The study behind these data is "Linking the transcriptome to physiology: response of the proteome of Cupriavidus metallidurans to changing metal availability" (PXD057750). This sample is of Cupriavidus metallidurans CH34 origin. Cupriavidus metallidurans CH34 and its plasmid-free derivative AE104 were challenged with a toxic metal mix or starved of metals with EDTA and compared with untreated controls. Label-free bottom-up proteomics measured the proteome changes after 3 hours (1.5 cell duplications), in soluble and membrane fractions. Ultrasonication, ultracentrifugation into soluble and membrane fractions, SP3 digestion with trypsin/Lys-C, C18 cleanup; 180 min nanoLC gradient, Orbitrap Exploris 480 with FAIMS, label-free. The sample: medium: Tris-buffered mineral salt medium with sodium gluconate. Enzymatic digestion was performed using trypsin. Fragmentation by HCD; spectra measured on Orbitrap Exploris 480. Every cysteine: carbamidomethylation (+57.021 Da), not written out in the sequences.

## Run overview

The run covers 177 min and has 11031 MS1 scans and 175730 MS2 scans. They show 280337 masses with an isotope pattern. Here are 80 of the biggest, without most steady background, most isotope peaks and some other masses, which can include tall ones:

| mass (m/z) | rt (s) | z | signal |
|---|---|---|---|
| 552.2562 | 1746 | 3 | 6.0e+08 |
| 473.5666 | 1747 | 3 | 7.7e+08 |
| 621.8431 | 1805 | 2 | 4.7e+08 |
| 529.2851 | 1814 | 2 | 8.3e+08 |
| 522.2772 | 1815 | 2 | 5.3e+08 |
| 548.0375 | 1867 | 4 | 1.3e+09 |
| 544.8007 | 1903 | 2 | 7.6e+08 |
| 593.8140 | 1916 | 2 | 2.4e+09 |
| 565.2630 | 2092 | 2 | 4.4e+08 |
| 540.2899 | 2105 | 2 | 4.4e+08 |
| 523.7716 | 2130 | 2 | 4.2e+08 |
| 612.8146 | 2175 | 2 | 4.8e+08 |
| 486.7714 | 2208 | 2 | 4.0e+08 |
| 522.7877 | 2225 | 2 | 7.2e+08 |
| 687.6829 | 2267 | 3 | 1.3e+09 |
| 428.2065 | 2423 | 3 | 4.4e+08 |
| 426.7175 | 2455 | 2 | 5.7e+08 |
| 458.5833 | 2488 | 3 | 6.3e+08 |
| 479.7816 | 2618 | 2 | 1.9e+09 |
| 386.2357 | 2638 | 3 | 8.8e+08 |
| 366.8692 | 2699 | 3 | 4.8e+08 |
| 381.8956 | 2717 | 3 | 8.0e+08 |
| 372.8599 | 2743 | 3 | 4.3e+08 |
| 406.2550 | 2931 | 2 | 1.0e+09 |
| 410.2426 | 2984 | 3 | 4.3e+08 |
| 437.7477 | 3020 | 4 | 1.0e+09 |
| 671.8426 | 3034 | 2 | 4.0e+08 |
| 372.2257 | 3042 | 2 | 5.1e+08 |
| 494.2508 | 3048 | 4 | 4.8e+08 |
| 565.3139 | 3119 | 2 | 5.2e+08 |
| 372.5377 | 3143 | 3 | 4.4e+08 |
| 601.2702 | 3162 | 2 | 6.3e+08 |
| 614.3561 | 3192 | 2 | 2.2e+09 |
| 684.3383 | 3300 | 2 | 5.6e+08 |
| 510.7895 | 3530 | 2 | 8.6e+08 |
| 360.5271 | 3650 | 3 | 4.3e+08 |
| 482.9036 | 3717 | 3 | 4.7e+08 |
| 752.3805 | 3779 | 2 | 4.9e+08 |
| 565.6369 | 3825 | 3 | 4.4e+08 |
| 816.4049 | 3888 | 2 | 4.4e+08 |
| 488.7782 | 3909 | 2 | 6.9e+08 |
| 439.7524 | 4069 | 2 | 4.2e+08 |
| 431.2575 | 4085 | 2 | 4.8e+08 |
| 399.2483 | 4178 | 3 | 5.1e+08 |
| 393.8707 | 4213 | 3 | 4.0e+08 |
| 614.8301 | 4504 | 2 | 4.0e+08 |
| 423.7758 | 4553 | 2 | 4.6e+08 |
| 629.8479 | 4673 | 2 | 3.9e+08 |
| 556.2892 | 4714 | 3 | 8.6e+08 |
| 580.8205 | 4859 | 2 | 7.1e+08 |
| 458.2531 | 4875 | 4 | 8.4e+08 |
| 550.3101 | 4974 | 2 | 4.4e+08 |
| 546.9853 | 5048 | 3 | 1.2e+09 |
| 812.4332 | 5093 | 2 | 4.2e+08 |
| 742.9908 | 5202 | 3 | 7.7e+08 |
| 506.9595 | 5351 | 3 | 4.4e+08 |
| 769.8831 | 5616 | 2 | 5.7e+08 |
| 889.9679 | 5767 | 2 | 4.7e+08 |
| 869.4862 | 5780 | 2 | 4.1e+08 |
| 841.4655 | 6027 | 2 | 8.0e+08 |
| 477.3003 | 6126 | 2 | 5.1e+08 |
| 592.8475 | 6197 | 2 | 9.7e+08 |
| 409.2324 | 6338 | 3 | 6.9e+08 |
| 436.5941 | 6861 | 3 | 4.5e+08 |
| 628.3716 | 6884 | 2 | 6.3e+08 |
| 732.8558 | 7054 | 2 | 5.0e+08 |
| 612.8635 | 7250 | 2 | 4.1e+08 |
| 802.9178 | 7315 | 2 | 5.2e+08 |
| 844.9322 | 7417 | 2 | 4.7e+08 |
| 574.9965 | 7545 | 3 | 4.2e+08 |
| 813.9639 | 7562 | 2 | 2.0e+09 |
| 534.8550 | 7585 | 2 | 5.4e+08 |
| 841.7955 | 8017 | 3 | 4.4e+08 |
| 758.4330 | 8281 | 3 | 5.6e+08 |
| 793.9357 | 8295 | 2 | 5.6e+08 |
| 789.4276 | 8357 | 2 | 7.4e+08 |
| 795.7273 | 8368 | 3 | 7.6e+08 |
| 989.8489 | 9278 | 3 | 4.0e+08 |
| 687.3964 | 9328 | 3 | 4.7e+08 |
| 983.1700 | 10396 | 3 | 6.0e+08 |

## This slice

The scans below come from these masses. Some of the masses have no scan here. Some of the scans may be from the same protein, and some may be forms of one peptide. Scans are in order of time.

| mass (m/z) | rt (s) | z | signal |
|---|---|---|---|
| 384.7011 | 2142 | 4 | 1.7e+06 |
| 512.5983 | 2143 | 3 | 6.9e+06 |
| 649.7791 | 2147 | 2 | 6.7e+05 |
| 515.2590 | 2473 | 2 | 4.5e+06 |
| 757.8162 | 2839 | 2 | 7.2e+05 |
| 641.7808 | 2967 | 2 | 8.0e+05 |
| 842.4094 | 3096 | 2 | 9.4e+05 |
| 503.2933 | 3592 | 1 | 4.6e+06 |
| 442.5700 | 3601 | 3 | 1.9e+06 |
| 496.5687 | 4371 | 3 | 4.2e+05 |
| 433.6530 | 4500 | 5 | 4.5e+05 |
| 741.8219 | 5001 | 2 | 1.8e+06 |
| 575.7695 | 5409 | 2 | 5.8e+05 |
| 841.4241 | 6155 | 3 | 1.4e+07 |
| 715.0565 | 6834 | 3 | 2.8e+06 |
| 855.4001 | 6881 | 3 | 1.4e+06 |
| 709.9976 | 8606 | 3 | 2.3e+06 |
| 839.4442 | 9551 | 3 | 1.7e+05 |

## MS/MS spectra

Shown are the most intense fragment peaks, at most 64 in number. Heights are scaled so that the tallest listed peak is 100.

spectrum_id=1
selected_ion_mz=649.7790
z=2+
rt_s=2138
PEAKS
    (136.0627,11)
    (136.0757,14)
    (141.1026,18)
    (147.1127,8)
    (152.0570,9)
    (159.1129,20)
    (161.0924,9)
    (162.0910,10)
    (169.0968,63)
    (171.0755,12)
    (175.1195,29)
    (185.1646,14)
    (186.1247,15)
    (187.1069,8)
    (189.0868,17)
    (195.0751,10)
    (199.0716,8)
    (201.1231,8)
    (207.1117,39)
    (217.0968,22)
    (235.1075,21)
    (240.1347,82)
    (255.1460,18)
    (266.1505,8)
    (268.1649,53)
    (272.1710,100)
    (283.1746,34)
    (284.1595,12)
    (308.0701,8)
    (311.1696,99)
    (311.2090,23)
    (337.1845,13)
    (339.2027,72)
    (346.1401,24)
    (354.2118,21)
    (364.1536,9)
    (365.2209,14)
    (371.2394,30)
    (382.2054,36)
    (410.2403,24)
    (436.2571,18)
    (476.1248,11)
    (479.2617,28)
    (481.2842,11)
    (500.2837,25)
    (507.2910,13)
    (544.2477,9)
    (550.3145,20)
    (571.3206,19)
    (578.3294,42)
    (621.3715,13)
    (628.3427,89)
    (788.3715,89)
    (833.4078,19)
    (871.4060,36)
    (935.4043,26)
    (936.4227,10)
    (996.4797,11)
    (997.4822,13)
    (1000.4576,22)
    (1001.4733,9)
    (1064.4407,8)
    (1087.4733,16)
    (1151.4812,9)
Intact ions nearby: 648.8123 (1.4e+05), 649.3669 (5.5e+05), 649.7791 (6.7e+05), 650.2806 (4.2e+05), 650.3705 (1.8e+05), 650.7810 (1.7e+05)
Assignments:
| m/z | ion |
|---|---|
| 175.12 | y1 +R |
| 272.17 | y2 +P |
| 371.24 | y3 +V |
| 500.28 | y4 +E |
| 571.32 | y5 +A |
| 628.34 | y6 +G |
| 788.37 | y7 +C |
| 935.40 | y8 +M[Oxidation] |
| 1064.44 | y9 +E |
| 1151.48 | y10 +S |
| 235.11 | b2 +FS |
| 364.15 | b3 +E |
| 255.15 | y2-NH3 |
| 354.21 | y3-NH3 |
| 871.41 | y8-CH4SO |
| 1000.46 | y9-CH4SO |
| 217.10 | b2-H2O |
| 346.14 | b3-H2O |
| 207.11 | a2 |
Candidate sequences:
1) FSEM[Oxidation]CGAEVPR, 99%
Source protein: Methylenetetrahydrofolate reductase (metF, Q1LS18)

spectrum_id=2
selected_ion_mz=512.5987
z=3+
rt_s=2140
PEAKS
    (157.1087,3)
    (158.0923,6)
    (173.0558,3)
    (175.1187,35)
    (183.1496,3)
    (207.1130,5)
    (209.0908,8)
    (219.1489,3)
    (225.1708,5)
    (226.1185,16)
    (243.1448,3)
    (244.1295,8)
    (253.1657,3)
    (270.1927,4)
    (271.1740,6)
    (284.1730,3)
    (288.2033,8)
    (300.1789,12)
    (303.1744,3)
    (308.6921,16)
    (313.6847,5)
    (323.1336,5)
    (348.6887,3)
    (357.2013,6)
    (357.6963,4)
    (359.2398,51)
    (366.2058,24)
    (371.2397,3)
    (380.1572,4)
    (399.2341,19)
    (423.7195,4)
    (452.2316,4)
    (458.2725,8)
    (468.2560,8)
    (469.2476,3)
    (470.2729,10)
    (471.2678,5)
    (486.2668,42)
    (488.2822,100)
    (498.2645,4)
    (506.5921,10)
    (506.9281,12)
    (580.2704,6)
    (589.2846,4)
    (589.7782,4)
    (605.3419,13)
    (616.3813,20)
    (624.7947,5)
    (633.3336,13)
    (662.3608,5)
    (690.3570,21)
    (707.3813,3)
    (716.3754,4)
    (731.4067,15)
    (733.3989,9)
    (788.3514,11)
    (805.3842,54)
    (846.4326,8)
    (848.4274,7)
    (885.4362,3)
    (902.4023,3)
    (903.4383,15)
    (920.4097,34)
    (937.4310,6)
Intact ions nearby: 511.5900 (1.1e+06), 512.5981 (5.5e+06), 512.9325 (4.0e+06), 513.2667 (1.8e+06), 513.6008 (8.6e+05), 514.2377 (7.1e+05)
Assignments:
| m/z | ion |
|---|---|
| 175.12 | y1 +R |
| 288.20 | y2 +I |
| 359.24 | y3 +A |
| 488.28 | y4 +E |
| 616.38 | y5 +K |
| 308.69 | y5++ |
| 731.41 | y6 +D |
| 366.21 | y6++ |
| 846.43 | y7 +D |
| 423.72 | y7++ |
| 452.23 | y8++ +G |
| 270.19 | b2 +RL |
| 399.23 | b3 +E |
| 486.27 | b4 +S |
| 633.33 | b5 +F |
| 690.36 | b6 +G |
| 805.38 | b7 +D |
| 920.41 | b8 +D |
| 624.79 | b11++ +KEA |
| 157.11 | y1-H2O |
| 158.09 | y1-NH3 |
| 271.17 | y2-NH3 |
| 470.27 | y4-H2O |
| 300.18 | y5-NH3++ |
| 357.20 | y6-H2O++ |
| 357.70 | y6-NH3++ |
| 885.44 | y8-H2O |
| 253.17 | b2-NH3 |
| 468.26 | b4-H2O |
| 788.35 | b7-NH3 |
| 902.40 | b8-H2O |
| 580.27 | b10-H2O++ |
| 371.24 | a3 |
| 458.27 | a4 |
| 605.34 | a5 |
| 662.36 | a6 |
| 506.59 | parent-H2O+++ |
| 506.93 | parent-NH3+++ |
| 173.06 | internal GD |
| 244.13 | internal DK |
Candidate sequences:
1) RLESFGDDKEAIR, 99%
Source protein: Methylenetetrahydrofolate reductase (metF, Q1LS18)

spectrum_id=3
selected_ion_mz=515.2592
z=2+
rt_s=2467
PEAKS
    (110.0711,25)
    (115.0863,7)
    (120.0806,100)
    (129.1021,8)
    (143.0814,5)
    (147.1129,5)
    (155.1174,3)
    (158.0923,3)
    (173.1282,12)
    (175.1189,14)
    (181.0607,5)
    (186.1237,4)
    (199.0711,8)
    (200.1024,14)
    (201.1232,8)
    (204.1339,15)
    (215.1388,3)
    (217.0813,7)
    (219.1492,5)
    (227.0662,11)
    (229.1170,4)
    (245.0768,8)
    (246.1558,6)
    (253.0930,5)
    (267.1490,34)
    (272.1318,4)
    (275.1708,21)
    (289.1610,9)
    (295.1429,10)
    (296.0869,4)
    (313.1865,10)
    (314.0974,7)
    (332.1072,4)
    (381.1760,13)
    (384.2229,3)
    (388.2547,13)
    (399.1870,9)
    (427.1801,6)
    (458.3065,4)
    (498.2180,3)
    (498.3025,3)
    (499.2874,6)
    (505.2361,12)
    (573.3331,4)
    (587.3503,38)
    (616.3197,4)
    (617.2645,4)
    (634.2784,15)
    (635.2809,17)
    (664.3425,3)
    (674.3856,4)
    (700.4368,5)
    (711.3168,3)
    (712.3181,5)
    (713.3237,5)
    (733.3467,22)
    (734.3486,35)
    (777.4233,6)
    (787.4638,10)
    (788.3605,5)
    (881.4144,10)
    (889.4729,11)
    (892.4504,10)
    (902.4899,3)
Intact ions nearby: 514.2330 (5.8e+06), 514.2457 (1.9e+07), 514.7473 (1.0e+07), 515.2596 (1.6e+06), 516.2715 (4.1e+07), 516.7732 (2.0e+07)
Assignments:
| m/z | ion |
|---|---|
| 175.12 | y1 +R |
| 664.34 | y5 |
| 777.42 | y6 +L |
| 892.45 | y7 +D |
| 253.09 | b2 +HD |
| 158.09 | y1-NH3 |
| 110.07 | immonium H |
| 120.08 | immonium F |
Candidate sequences:
1) HDLENFVR, 98%
Source protein: Methylenetetrahydrofolate reductase (metF, Q1LS18)

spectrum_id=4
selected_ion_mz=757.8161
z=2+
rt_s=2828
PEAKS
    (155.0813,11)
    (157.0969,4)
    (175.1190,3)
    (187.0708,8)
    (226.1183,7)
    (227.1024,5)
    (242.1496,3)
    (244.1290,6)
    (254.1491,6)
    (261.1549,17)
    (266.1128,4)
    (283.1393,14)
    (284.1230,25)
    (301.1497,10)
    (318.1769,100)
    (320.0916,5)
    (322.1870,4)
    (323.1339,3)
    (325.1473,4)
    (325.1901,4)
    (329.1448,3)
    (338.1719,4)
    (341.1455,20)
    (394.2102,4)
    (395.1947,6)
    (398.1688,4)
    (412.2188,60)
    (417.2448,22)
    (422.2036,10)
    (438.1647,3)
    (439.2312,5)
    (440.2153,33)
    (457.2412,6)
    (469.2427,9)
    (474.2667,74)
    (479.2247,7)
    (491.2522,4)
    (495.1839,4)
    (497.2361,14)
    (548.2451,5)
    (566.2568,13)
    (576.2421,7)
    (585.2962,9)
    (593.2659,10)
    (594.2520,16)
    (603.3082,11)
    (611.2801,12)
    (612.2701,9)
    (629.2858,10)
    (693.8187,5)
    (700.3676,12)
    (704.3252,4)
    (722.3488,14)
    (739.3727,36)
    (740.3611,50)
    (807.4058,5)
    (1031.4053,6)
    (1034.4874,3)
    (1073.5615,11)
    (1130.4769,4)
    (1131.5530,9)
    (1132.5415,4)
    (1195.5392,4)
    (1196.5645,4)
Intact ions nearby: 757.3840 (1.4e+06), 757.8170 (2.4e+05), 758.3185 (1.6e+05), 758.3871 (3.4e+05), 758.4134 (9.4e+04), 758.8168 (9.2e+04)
Assignments:
| m/z | ion |
|---|---|
| 175.12 | y1 +R |
| 322.19 | y2 +F |
| 807.41 | y7 |
| 1195.54 | y11 |
| 320.09 | b3 +GDM[Oxidation] |
| 395.19 | y7-H2O++ |
| 1034.49 | y10-CH4SO |
Candidate sequences:
1) GDM[Oxidation]PSGM[Oxidation]GEIGEFR, 90%
Source protein: Methylenetetrahydrofolate reductase (metF, Q1LS18)

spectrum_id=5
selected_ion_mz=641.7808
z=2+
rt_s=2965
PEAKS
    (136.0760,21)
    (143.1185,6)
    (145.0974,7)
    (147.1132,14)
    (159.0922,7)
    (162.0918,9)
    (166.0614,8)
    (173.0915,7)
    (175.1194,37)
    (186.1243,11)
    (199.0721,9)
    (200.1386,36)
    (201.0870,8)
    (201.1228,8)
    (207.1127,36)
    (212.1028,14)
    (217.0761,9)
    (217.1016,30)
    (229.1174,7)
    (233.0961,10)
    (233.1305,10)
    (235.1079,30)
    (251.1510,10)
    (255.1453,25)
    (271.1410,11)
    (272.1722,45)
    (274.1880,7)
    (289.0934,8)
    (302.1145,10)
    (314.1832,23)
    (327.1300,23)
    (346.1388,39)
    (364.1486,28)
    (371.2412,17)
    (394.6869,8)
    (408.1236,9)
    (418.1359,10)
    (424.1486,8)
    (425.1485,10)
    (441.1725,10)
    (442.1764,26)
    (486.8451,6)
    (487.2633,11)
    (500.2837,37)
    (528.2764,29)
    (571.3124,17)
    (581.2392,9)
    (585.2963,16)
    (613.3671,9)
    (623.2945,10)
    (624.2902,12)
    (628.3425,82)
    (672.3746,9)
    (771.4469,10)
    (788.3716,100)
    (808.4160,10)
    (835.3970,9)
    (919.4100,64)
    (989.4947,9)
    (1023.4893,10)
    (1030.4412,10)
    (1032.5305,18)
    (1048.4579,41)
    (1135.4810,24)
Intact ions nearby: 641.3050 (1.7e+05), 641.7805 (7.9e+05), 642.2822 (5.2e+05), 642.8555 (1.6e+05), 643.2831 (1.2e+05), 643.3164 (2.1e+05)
Against scan 1, the neutral mass is about 16.00 Da lighter. The peaks in common include that scan's b3, y1, y2, y3, y4, y5, y6 and y7. Moved by the same mass: that scan's y8 to 919.41, y9 to 1048.46, y10 to 1135.48.
Assignments:
| m/z | ion |
|---|---|
| 175.12 | y1 +R |
| 272.17 | y2 +P |
| 371.24 | y3 +V |
| 500.28 | y4 +E |
| 571.31 | y5 +A |
| 628.34 | y6 +G |
| 788.37 | y7 +C |
| 394.69 | y7++ |
| 919.41 | y8 +M |
| 1048.46 | y9 +E |
| 1135.48 | y10 +S |
| 235.11 | b2 +FS |
| 364.15 | b3 +E |
| 255.15 | y2-NH3 |
| 1030.44 | y9-H2O |
| 346.14 | b3-H2O |
| 207.11 | a2 |
| 173.09 | internal AE-CO |
| 201.09 | internal AE |
| 201.12 | internal EV-CO |
| 229.12 | internal EV |
Candidate sequences:
1) FSEMCGAEVPR, 99%
Source protein: Methylenetetrahydrofolate reductase (metF, Q1LS18)

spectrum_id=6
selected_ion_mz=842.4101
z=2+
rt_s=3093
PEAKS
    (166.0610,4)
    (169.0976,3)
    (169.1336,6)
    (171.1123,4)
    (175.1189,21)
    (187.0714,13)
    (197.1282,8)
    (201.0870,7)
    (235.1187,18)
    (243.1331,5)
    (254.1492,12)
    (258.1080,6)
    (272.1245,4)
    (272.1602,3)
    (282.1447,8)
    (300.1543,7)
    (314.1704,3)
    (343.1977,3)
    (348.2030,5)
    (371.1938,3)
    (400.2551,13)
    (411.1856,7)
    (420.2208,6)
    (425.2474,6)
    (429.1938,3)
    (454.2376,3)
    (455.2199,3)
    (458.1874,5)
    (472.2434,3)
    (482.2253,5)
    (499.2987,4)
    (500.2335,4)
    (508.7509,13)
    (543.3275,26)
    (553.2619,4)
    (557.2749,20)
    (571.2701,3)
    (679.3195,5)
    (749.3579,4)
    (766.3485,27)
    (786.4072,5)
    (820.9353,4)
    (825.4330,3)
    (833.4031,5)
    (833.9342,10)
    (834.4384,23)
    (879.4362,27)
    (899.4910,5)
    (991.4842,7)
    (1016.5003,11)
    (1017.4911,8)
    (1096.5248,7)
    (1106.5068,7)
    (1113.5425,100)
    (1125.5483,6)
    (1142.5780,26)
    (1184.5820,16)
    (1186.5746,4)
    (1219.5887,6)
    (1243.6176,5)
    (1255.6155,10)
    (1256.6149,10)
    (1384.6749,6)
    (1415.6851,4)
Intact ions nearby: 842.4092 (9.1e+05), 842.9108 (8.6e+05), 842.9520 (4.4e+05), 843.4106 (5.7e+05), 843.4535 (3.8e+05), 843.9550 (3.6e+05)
Assignments:
| m/z | ion |
|---|---|
| 175.12 | y1 +R |
| 420.22 | y4 +GST |
| 679.32 | y6 +CV |
| 766.35 | y7 +S |
| 879.44 | y8 +L |
| 1016.50 | y9 +H |
| 508.75 | y9++ |
| 1113.54 | y10 +P |
| 557.27 | y10++ |
| 1184.58 | y11 +A |
| 1255.62 | y12 +A |
| 1384.67 | y13 +E |
| 187.07 | b2 +EG |
| 300.15 | b3 +I |
| 429.19 | b4 +E |
| 500.23 | b5 +A |
| 571.27 | b6 +A |
| 1096.52 | y10-NH3 |
| 282.14 | b3-H2O |
| 411.19 | b4-H2O |
| 482.23 | b5-H2O |
| 553.26 | b6-H2O |
| 272.16 | a3 |
| 833.40 | parent-H2O++ |
| 169.10 | internal AP |
| 171.11 | internal GI |
| 201.09 | internal EA |
| 235.12 | internal PH |
| 243.13 | internal IE |
| 272.12 | internal EAA |
| 314.17 | internal IEA |
| 348.20 | internal PHL |
| 371.19 | internal GIEA |
| 1256.61 | y12 isotope |
Candidate sequences:
1) EGIEAAPHLSCVGSTR, 99%
Source protein: Methylenetetrahydrofolate reductase (metF, Q1LS18)

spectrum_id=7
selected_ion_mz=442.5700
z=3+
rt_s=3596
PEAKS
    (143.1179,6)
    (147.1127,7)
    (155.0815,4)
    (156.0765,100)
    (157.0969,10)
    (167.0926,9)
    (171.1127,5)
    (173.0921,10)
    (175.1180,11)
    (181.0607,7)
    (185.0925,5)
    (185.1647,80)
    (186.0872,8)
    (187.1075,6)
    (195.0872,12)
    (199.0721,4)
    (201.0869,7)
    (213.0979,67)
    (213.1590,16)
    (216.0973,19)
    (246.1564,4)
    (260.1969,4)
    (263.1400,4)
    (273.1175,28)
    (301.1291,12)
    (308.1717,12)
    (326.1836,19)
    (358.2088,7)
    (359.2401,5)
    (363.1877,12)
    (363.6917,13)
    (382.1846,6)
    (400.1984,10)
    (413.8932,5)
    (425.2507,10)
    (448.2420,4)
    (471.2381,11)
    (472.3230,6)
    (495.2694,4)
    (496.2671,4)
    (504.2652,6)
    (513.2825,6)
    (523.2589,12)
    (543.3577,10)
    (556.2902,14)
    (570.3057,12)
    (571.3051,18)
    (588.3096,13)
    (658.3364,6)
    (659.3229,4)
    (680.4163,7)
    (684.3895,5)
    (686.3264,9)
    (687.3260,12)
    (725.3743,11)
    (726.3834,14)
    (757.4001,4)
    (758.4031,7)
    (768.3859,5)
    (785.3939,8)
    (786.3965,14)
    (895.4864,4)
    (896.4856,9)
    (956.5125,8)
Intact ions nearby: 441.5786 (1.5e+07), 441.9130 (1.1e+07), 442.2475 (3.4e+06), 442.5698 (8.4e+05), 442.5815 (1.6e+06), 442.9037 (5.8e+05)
Assignments:
| m/z | ion |
|---|---|
| 175.12 | y1 +R |
| 246.16 | y2 +A |
| 359.24 | y3 +L |
| 472.32 | y4 +L |
| 543.36 | y5 +A |
| 680.42 | y6 +H |
| 956.51 | y8 +FE |
| 571.31 | y10++ +GQ |
| 185.09 | b2 +SP |
| 157.10 | a2 |
Candidate sequences:
1) SPGQFEHALLAR, 90%
Source protein: Citrate lyase beta subunit-like protein (citE, Q1LEY2)

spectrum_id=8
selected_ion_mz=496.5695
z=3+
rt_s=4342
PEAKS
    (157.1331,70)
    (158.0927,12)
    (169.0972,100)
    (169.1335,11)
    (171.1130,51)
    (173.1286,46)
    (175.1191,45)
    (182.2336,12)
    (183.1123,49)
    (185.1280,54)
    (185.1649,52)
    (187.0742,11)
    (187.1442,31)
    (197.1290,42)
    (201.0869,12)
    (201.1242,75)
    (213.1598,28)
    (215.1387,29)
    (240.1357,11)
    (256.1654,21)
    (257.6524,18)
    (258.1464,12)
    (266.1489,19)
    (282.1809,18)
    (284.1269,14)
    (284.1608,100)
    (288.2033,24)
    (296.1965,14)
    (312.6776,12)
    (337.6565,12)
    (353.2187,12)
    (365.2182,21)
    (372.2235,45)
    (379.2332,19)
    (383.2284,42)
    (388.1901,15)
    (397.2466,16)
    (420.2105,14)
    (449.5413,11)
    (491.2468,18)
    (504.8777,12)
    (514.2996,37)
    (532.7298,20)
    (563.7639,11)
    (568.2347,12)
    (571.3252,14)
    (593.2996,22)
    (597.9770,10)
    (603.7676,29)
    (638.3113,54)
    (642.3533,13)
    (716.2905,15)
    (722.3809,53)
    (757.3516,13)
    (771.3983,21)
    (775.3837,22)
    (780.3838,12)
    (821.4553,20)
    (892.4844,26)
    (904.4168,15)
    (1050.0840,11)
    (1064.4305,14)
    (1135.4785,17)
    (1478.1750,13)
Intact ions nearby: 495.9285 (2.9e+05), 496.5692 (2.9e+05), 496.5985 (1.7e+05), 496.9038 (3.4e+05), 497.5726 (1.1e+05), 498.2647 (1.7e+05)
Assignments:
| m/z | ion |
|---|---|
| 420.21 | y4 |
| 491.25 | y5 +A |
| 638.31 | y6 +F |
| 775.38 | y7 +H |
| 388.19 | y7++ |
| 904.42 | y8 +E |
| 1064.43 | y9 +C |
| 532.73 | y9++ |
| 1135.48 | y10 +A |
| 568.23 | y10++ |
| 603.77 | y11++ +A |
| 169.10 | b2 +PA |
| 282.18 | b3 +L |
| 353.22 | b4 +A |
| 258.15 | y2-H2O |
| 757.35 | y7-H2O |
| 256.17 | internal ALA |
Candidate sequences:
1) PALAACEHFAGSEK, 99%
Source protein: Citrate lyase beta subunit-like protein (citE, Q1LEY2)

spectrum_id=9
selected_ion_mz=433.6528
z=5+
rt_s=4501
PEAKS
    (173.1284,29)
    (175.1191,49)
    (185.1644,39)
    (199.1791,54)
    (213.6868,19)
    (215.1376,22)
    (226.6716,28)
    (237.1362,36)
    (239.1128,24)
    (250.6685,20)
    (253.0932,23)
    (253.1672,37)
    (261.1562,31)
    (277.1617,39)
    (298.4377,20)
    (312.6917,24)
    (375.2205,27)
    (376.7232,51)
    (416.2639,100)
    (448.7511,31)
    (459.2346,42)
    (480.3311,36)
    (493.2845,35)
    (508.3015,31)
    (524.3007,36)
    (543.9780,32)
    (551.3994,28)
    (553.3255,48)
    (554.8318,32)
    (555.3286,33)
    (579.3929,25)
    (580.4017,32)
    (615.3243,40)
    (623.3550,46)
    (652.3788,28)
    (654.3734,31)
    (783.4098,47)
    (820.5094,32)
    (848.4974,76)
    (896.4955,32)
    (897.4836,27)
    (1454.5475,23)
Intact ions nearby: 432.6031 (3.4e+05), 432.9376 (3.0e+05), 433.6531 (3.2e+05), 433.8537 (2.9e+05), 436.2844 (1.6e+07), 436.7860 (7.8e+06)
Assignments:
| m/z | ion |
|---|---|
| 175.12 | y1 +R |
| 416.26 | y4 +GAL |
| 553.33 | y5 +H |
| 277.16 | y5++ |
| 654.37 | y6 +T |
| 783.41 | y7 +E |
| 896.50 | y8 +I |
| 448.75 | y8++ |
| 554.83 | y10++ +VL |
| 623.36 | y11++ +H |
| 555.33 | y10++ isotope |
Candidate sequences:
1) AGLERPVPVHVLIETHGALR, 90%
Source protein: Citrate lyase beta subunit-like protein (citE, Q1LEY2)

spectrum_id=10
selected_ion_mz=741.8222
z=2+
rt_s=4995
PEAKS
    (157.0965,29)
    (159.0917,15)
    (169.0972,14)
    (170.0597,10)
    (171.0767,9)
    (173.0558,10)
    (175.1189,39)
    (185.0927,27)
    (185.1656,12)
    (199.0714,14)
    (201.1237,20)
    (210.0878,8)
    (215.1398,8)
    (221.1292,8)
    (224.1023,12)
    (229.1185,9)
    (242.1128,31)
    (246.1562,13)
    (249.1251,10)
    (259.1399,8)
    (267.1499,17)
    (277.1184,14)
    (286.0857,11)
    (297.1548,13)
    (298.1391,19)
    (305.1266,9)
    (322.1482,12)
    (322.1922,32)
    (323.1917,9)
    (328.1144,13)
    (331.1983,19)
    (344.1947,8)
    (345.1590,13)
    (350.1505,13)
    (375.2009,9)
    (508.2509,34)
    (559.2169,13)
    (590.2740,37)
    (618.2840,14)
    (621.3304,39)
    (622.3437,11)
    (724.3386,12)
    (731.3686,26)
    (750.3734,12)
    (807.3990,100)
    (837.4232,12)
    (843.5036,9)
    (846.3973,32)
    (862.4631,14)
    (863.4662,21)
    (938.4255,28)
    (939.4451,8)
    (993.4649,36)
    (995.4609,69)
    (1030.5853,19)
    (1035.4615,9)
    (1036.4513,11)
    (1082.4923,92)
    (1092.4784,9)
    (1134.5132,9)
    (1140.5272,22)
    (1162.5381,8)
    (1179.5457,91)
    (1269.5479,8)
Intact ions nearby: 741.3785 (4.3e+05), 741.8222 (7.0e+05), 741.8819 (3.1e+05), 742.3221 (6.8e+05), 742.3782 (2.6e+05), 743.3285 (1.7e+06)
Assignments:
| m/z | ion |
|---|---|
| 175.12 | y1 +R |
| 508.25 | y4 +GEF |
| 621.33 | y5 +I |
| 750.37 | y6 +E |
| 807.40 | y7 +G |
| 995.46 | y9 +GM |
| 1082.49 | y10 +S |
| 1179.55 | y11 +P |
| 590.27 | y11++ |
| 173.06 | b2 +GD |
| 286.09 | b3-H2O |
| 157.10 | internal PS-CO |
| 185.09 | internal PS |
| 224.10 | internal PSG-H2O |
| 242.11 | internal PSG |
| 249.13 | internal EF-CO |
| 277.12 | internal EF |
| 559.22 | internal PSGMGE |
Candidate sequences:
1) GDMPSGMGEIGEFR, 99%
Source protein: Methylenetetrahydrofolate reductase (metF, Q1LS18)

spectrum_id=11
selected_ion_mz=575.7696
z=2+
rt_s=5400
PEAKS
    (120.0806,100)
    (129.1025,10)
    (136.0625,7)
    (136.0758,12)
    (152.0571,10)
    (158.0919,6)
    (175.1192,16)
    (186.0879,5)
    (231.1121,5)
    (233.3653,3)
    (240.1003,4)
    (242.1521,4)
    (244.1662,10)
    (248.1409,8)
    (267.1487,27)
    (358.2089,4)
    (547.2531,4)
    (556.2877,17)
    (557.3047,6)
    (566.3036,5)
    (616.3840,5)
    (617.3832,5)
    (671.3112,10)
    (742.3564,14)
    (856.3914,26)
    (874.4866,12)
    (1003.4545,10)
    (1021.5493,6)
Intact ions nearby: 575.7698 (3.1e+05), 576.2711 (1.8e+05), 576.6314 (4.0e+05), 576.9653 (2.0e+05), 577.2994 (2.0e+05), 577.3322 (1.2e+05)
Assignments:
| m/z | ion |
|---|---|
| 175.12 | y1 +R |
| 556.29 | y4 +AYF |
| 671.31 | y5 +D |
| 742.36 | y6 +A |
| 856.39 | y7 +N |
| 1003.45 | y8 +F |
| 158.09 | y1-NH3 |
| 267.15 | a2 |
| 186.09 | internal NA |
| 120.08 | immonium F |
| 136.08 | immonium Y |
Candidate sequences:
1) FFNADAYFR, 99%
Source protein: Methylenetetrahydrofolate reductase (metF, Q1LS18)

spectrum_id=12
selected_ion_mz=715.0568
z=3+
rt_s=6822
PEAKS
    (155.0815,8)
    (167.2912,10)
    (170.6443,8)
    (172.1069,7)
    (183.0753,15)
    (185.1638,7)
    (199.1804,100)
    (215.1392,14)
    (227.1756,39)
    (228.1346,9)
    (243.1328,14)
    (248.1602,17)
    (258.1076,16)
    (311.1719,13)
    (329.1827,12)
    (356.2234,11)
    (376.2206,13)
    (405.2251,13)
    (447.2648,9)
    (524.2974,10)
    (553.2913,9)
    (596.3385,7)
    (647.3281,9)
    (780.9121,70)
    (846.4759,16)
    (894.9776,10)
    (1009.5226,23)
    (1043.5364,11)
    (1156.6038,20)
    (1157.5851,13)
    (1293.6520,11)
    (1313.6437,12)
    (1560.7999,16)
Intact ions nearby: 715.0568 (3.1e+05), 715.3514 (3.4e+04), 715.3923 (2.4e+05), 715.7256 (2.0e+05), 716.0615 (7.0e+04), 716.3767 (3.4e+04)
Assignments:
| m/z | ion |
|---|---|
| 248.16 | y2 +TK |
| 376.22 | y4 +GA |
| 447.26 | y5 +A |
| 846.48 | y9 |
| 1009.52 | y10 +Y |
| 1156.60 | y11 +F |
| 1293.65 | y12 +H |
| 647.33 | y12++ |
| 1560.80 | y15 +PGL |
| 780.91 | y15++ |
| 227.18 | b2 +LL |
| 356.22 | b3 +E |
| 199.18 | a2 |
| 155.08 | internal PG |
| 215.14 | internal TL |
| 228.13 | internal LN |
| 243.13 | internal LE |
| 258.11 | internal EAG |
| 311.17 | internal GVPG |
| 329.18 | internal TLN |
| 405.23 | internal PGLH |
Candidate sequences:
1) LLEAGVPGLHFYTLNAAGATK, 99%
Source protein: Methylenetetrahydrofolate reductase (metF, Q1LS18)

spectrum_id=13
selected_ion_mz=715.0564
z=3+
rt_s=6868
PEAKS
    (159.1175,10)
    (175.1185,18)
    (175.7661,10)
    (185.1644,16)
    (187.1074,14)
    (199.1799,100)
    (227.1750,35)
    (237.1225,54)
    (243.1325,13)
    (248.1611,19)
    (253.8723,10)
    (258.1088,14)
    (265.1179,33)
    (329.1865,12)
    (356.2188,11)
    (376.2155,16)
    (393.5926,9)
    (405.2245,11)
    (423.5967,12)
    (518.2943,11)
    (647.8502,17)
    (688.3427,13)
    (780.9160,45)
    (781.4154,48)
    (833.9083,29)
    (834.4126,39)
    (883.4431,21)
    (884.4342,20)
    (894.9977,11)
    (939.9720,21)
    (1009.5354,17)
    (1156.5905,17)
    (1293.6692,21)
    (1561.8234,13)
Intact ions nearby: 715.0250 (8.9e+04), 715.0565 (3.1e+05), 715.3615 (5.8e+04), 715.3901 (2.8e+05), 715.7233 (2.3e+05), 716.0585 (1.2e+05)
The same precursor as scan 12. Shared peaks include that scan's b2, b3, y2, y4, y10, y11, y12 and y15++.
Assignments:
| m/z | ion |
|---|---|
| 248.16 | y2 +TK |
| 376.22 | y4 +GA |
| 518.29 | y6 +AA |
| 1009.54 | y10 |
| 1156.59 | y11 +F |
| 1293.67 | y12 +H |
| 780.92 | y15++ +PGL |
| 227.18 | b2 +LL |
| 356.22 | b3 +E |
| 199.18 | a2 |
| 258.11 | internal EAG |
| 405.22 | internal PGLH |
| 781.42 | y15++ isotope |
Candidate sequences:
1) LLEAGVPGLHFYTLNAAGATK, 90%
Source protein: Methylenetetrahydrofolate reductase (metF, Q1LS18)

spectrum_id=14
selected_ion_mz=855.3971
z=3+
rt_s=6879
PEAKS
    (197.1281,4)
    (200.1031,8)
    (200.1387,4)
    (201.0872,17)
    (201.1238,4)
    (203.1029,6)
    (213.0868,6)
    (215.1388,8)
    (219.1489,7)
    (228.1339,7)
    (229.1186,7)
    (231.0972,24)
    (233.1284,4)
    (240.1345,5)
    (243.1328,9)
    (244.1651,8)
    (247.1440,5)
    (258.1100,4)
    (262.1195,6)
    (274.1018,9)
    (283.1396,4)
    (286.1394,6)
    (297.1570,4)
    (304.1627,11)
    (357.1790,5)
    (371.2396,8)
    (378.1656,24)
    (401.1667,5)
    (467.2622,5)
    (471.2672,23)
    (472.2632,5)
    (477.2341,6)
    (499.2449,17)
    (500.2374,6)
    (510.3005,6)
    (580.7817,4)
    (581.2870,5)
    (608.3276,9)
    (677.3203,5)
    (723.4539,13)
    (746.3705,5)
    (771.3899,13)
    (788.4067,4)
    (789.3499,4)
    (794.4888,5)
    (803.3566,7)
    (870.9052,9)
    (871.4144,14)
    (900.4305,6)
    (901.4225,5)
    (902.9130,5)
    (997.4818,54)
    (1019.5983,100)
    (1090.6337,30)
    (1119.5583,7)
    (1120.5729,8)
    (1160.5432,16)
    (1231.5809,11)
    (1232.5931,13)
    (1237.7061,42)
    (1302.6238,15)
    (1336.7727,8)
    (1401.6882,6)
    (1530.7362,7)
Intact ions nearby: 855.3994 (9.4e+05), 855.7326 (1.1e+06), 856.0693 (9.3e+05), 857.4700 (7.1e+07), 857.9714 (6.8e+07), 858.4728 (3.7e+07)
Assignments:
| m/z | ion |
|---|---|
| 471.27 | y4 |
| 608.33 | y5 +H |
| 771.39 | y6 +Y |
| 900.43 | y7 +E |
| 997.48 | y8 +P |
| 499.24 | y8++ |
| 1160.54 | y9 +Y |
| 580.78 | y9++ |
| 1231.58 | y10 +A |
| 1302.62 | y11 +A |
| 1401.69 | y12 +V |
| 1530.74 | y13 +E |
| 201.09 | b2 +AE |
| 274.10 | internal TGD |
| 297.16 | internal PQA |
| 357.18 | internal NIE |
| 581.29 | y9++ isotope |
| 1232.59 | y10 isotope |
Candidate sequences:
1) AETGDWFNIEVAAYPEYHPQAR, 99%
Source protein: Methylenetetrahydrofolate reductase (metF, Q1LS18)

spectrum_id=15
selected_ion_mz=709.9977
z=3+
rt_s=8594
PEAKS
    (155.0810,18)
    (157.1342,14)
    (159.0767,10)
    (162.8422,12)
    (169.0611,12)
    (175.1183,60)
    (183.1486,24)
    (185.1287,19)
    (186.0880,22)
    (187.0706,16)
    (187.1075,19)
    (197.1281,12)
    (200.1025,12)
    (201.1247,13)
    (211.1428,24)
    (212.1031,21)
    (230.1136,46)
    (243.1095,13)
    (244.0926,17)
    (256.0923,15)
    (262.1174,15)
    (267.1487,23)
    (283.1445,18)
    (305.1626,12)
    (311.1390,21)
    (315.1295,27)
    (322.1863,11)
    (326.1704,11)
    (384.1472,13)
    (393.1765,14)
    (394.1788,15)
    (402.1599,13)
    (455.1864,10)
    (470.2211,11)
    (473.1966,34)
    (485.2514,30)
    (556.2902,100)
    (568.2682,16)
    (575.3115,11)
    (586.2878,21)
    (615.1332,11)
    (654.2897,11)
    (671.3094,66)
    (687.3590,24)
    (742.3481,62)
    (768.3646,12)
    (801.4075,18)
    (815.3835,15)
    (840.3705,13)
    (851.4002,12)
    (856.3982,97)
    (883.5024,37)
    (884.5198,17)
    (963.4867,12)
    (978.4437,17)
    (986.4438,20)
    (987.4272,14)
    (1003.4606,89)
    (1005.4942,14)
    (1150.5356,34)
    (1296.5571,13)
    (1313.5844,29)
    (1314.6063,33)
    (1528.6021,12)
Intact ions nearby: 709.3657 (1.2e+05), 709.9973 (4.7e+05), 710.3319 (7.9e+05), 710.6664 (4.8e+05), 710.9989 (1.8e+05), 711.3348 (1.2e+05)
Against scan 11, the neutral mass is about 977.45 Da heavier. Shared peaks include that scan's y1, y4, y5, y6, y7 and y8.
Assignments:
| m/z | ion |
|---|---|
| 175.12 | y1 +R |
| 322.19 | y2 +F |
| 485.25 | y3 +Y |
| 556.29 | y4 +A |
| 671.31 | y5 +D |
| 742.35 | y6 +A |
| 856.40 | y7 +N |
| 1003.46 | y8 +F |
| 1150.54 | y9 +F |
| 1313.58 | y10 +Y |
| 200.10 | b3 +AGA |
| 315.13 | b4 +D |
| 402.16 | b5 +S |
| 473.20 | b6 +A |
| 586.29 | b7 +I |
| 815.38 | b9 +TQ |
| 978.44 | b10 +Y |
| 305.16 | y2-NH3 |
| 654.29 | y5-NH3 |
| 986.44 | y8-NH3 |
| 1296.56 | y10-NH3 |
| 384.15 | b5-H2O |
| 455.19 | b6-H2O |
| 568.27 | b7-H2O |
| 157.13 | internal AI-CO |
| 159.08 | internal SA |
| 185.13 | internal AI |
| 186.09 | internal NA |
| 187.07 | internal AD |
| 212.10 | internal TQ-H2O |
| 230.11 | internal TQ |
| 244.09 | internal GAD |
| 262.12 | internal FN |
| 283.14 | internal YF-CO |
| 311.14 | internal YF |
| 393.18 | internal TQY |
Candidate sequences:
1) AGADSAITQYFFNADAYFR, 99%
Source protein: Methylenetetrahydrofolate reductase (metF, Q1LS18)

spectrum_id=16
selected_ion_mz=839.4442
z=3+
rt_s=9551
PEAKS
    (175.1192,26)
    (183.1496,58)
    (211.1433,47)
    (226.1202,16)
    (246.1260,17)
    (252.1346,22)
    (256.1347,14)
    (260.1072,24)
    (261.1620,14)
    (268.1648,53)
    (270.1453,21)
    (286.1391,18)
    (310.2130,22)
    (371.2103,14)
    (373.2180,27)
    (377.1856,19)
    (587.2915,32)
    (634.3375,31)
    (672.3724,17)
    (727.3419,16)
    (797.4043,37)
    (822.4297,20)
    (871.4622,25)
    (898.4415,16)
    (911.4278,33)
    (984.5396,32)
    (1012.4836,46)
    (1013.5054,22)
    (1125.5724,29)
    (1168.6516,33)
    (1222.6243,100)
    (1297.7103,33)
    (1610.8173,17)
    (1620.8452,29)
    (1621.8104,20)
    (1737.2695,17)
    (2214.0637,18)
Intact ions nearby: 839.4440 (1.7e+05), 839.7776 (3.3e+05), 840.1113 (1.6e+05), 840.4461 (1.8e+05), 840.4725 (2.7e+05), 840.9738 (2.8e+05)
Assignments:
| m/z | ion |
|---|---|
| 175.12 | y1 +R |
| 634.34 | y5 |
| 797.40 | y6 +Y |
| 911.43 | y7 +N |
| 1012.48 | y8 +T |
| 1125.57 | y9 +I |
| 1222.62 | y10 +P |
| 1620.85 | y14 |
| 260.11 | b3 +AMG |
| 587.29 | b6 +VEV |
| 268.16 | internal PGI |
| 286.14 | internal GVE |
| 310.21 | internal VPI |
Candidate sequences:
1) AMGVEVPIVPGIMPITNYSQLMR, 90%
Source protein: Methylenetetrahydrofolate reductase (metF, Q1LS18)

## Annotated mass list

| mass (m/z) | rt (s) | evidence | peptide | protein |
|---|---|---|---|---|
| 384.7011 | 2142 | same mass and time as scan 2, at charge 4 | RLESFGDDKEAIR | metF |
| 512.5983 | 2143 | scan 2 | RLESFGDDKEAIR | metF |
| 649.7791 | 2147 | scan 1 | FSEM[Oxidation]CGAEVPR | metF |
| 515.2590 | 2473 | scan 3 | HDLENFVR | metF |
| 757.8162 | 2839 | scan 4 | GDM[Oxidation]PSGM[Oxidation]GEIGEFR | metF |
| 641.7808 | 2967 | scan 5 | FSEMCGAEVPR | metF |
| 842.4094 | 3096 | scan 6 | EGIEAAPHLSCVGSTR | metF |
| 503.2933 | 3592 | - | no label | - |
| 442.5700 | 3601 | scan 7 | SPGQFEHALLAR | citE |
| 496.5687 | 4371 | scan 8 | PALAACEHFAGSEK | citE |
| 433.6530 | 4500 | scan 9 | AGLERPVPVHVLIETHGALR | citE |
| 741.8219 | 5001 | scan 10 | GDMPSGMGEIGEFR | metF |
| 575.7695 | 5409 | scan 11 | FFNADAYFR | metF |
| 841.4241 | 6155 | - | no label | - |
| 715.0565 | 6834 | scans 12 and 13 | LLEAGVPGLHFYTLNAAGATK | metF |
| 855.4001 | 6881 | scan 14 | AETGDWFNIEVAAYPEYHPQAR | metF |
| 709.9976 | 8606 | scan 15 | AGADSAITQYFFNADAYFR | metF |
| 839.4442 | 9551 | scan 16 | AMGVEVPIVPGIMPITNYSQLMR | metF |

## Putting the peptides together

- Scans 1, 2, 3, 4, 5, 6, 10, 11, 12, 13, 14, 15 and 16: 10 peptides of Methylenetetrahydrofolate reductase (metF, Q1LS18). These scans cover residues 61-76, 99-112, 123-144, 148-155, 159-177, 184-217, 222-234 and 248-268 of its 276 residues.
- Scans 7, 8 and 9: 3 peptides of Citrate lyase beta subunit-like protein (citE, Q1LEY2). These scans cover residues 61-74, 181-200 and 236-247 of its 373 residues.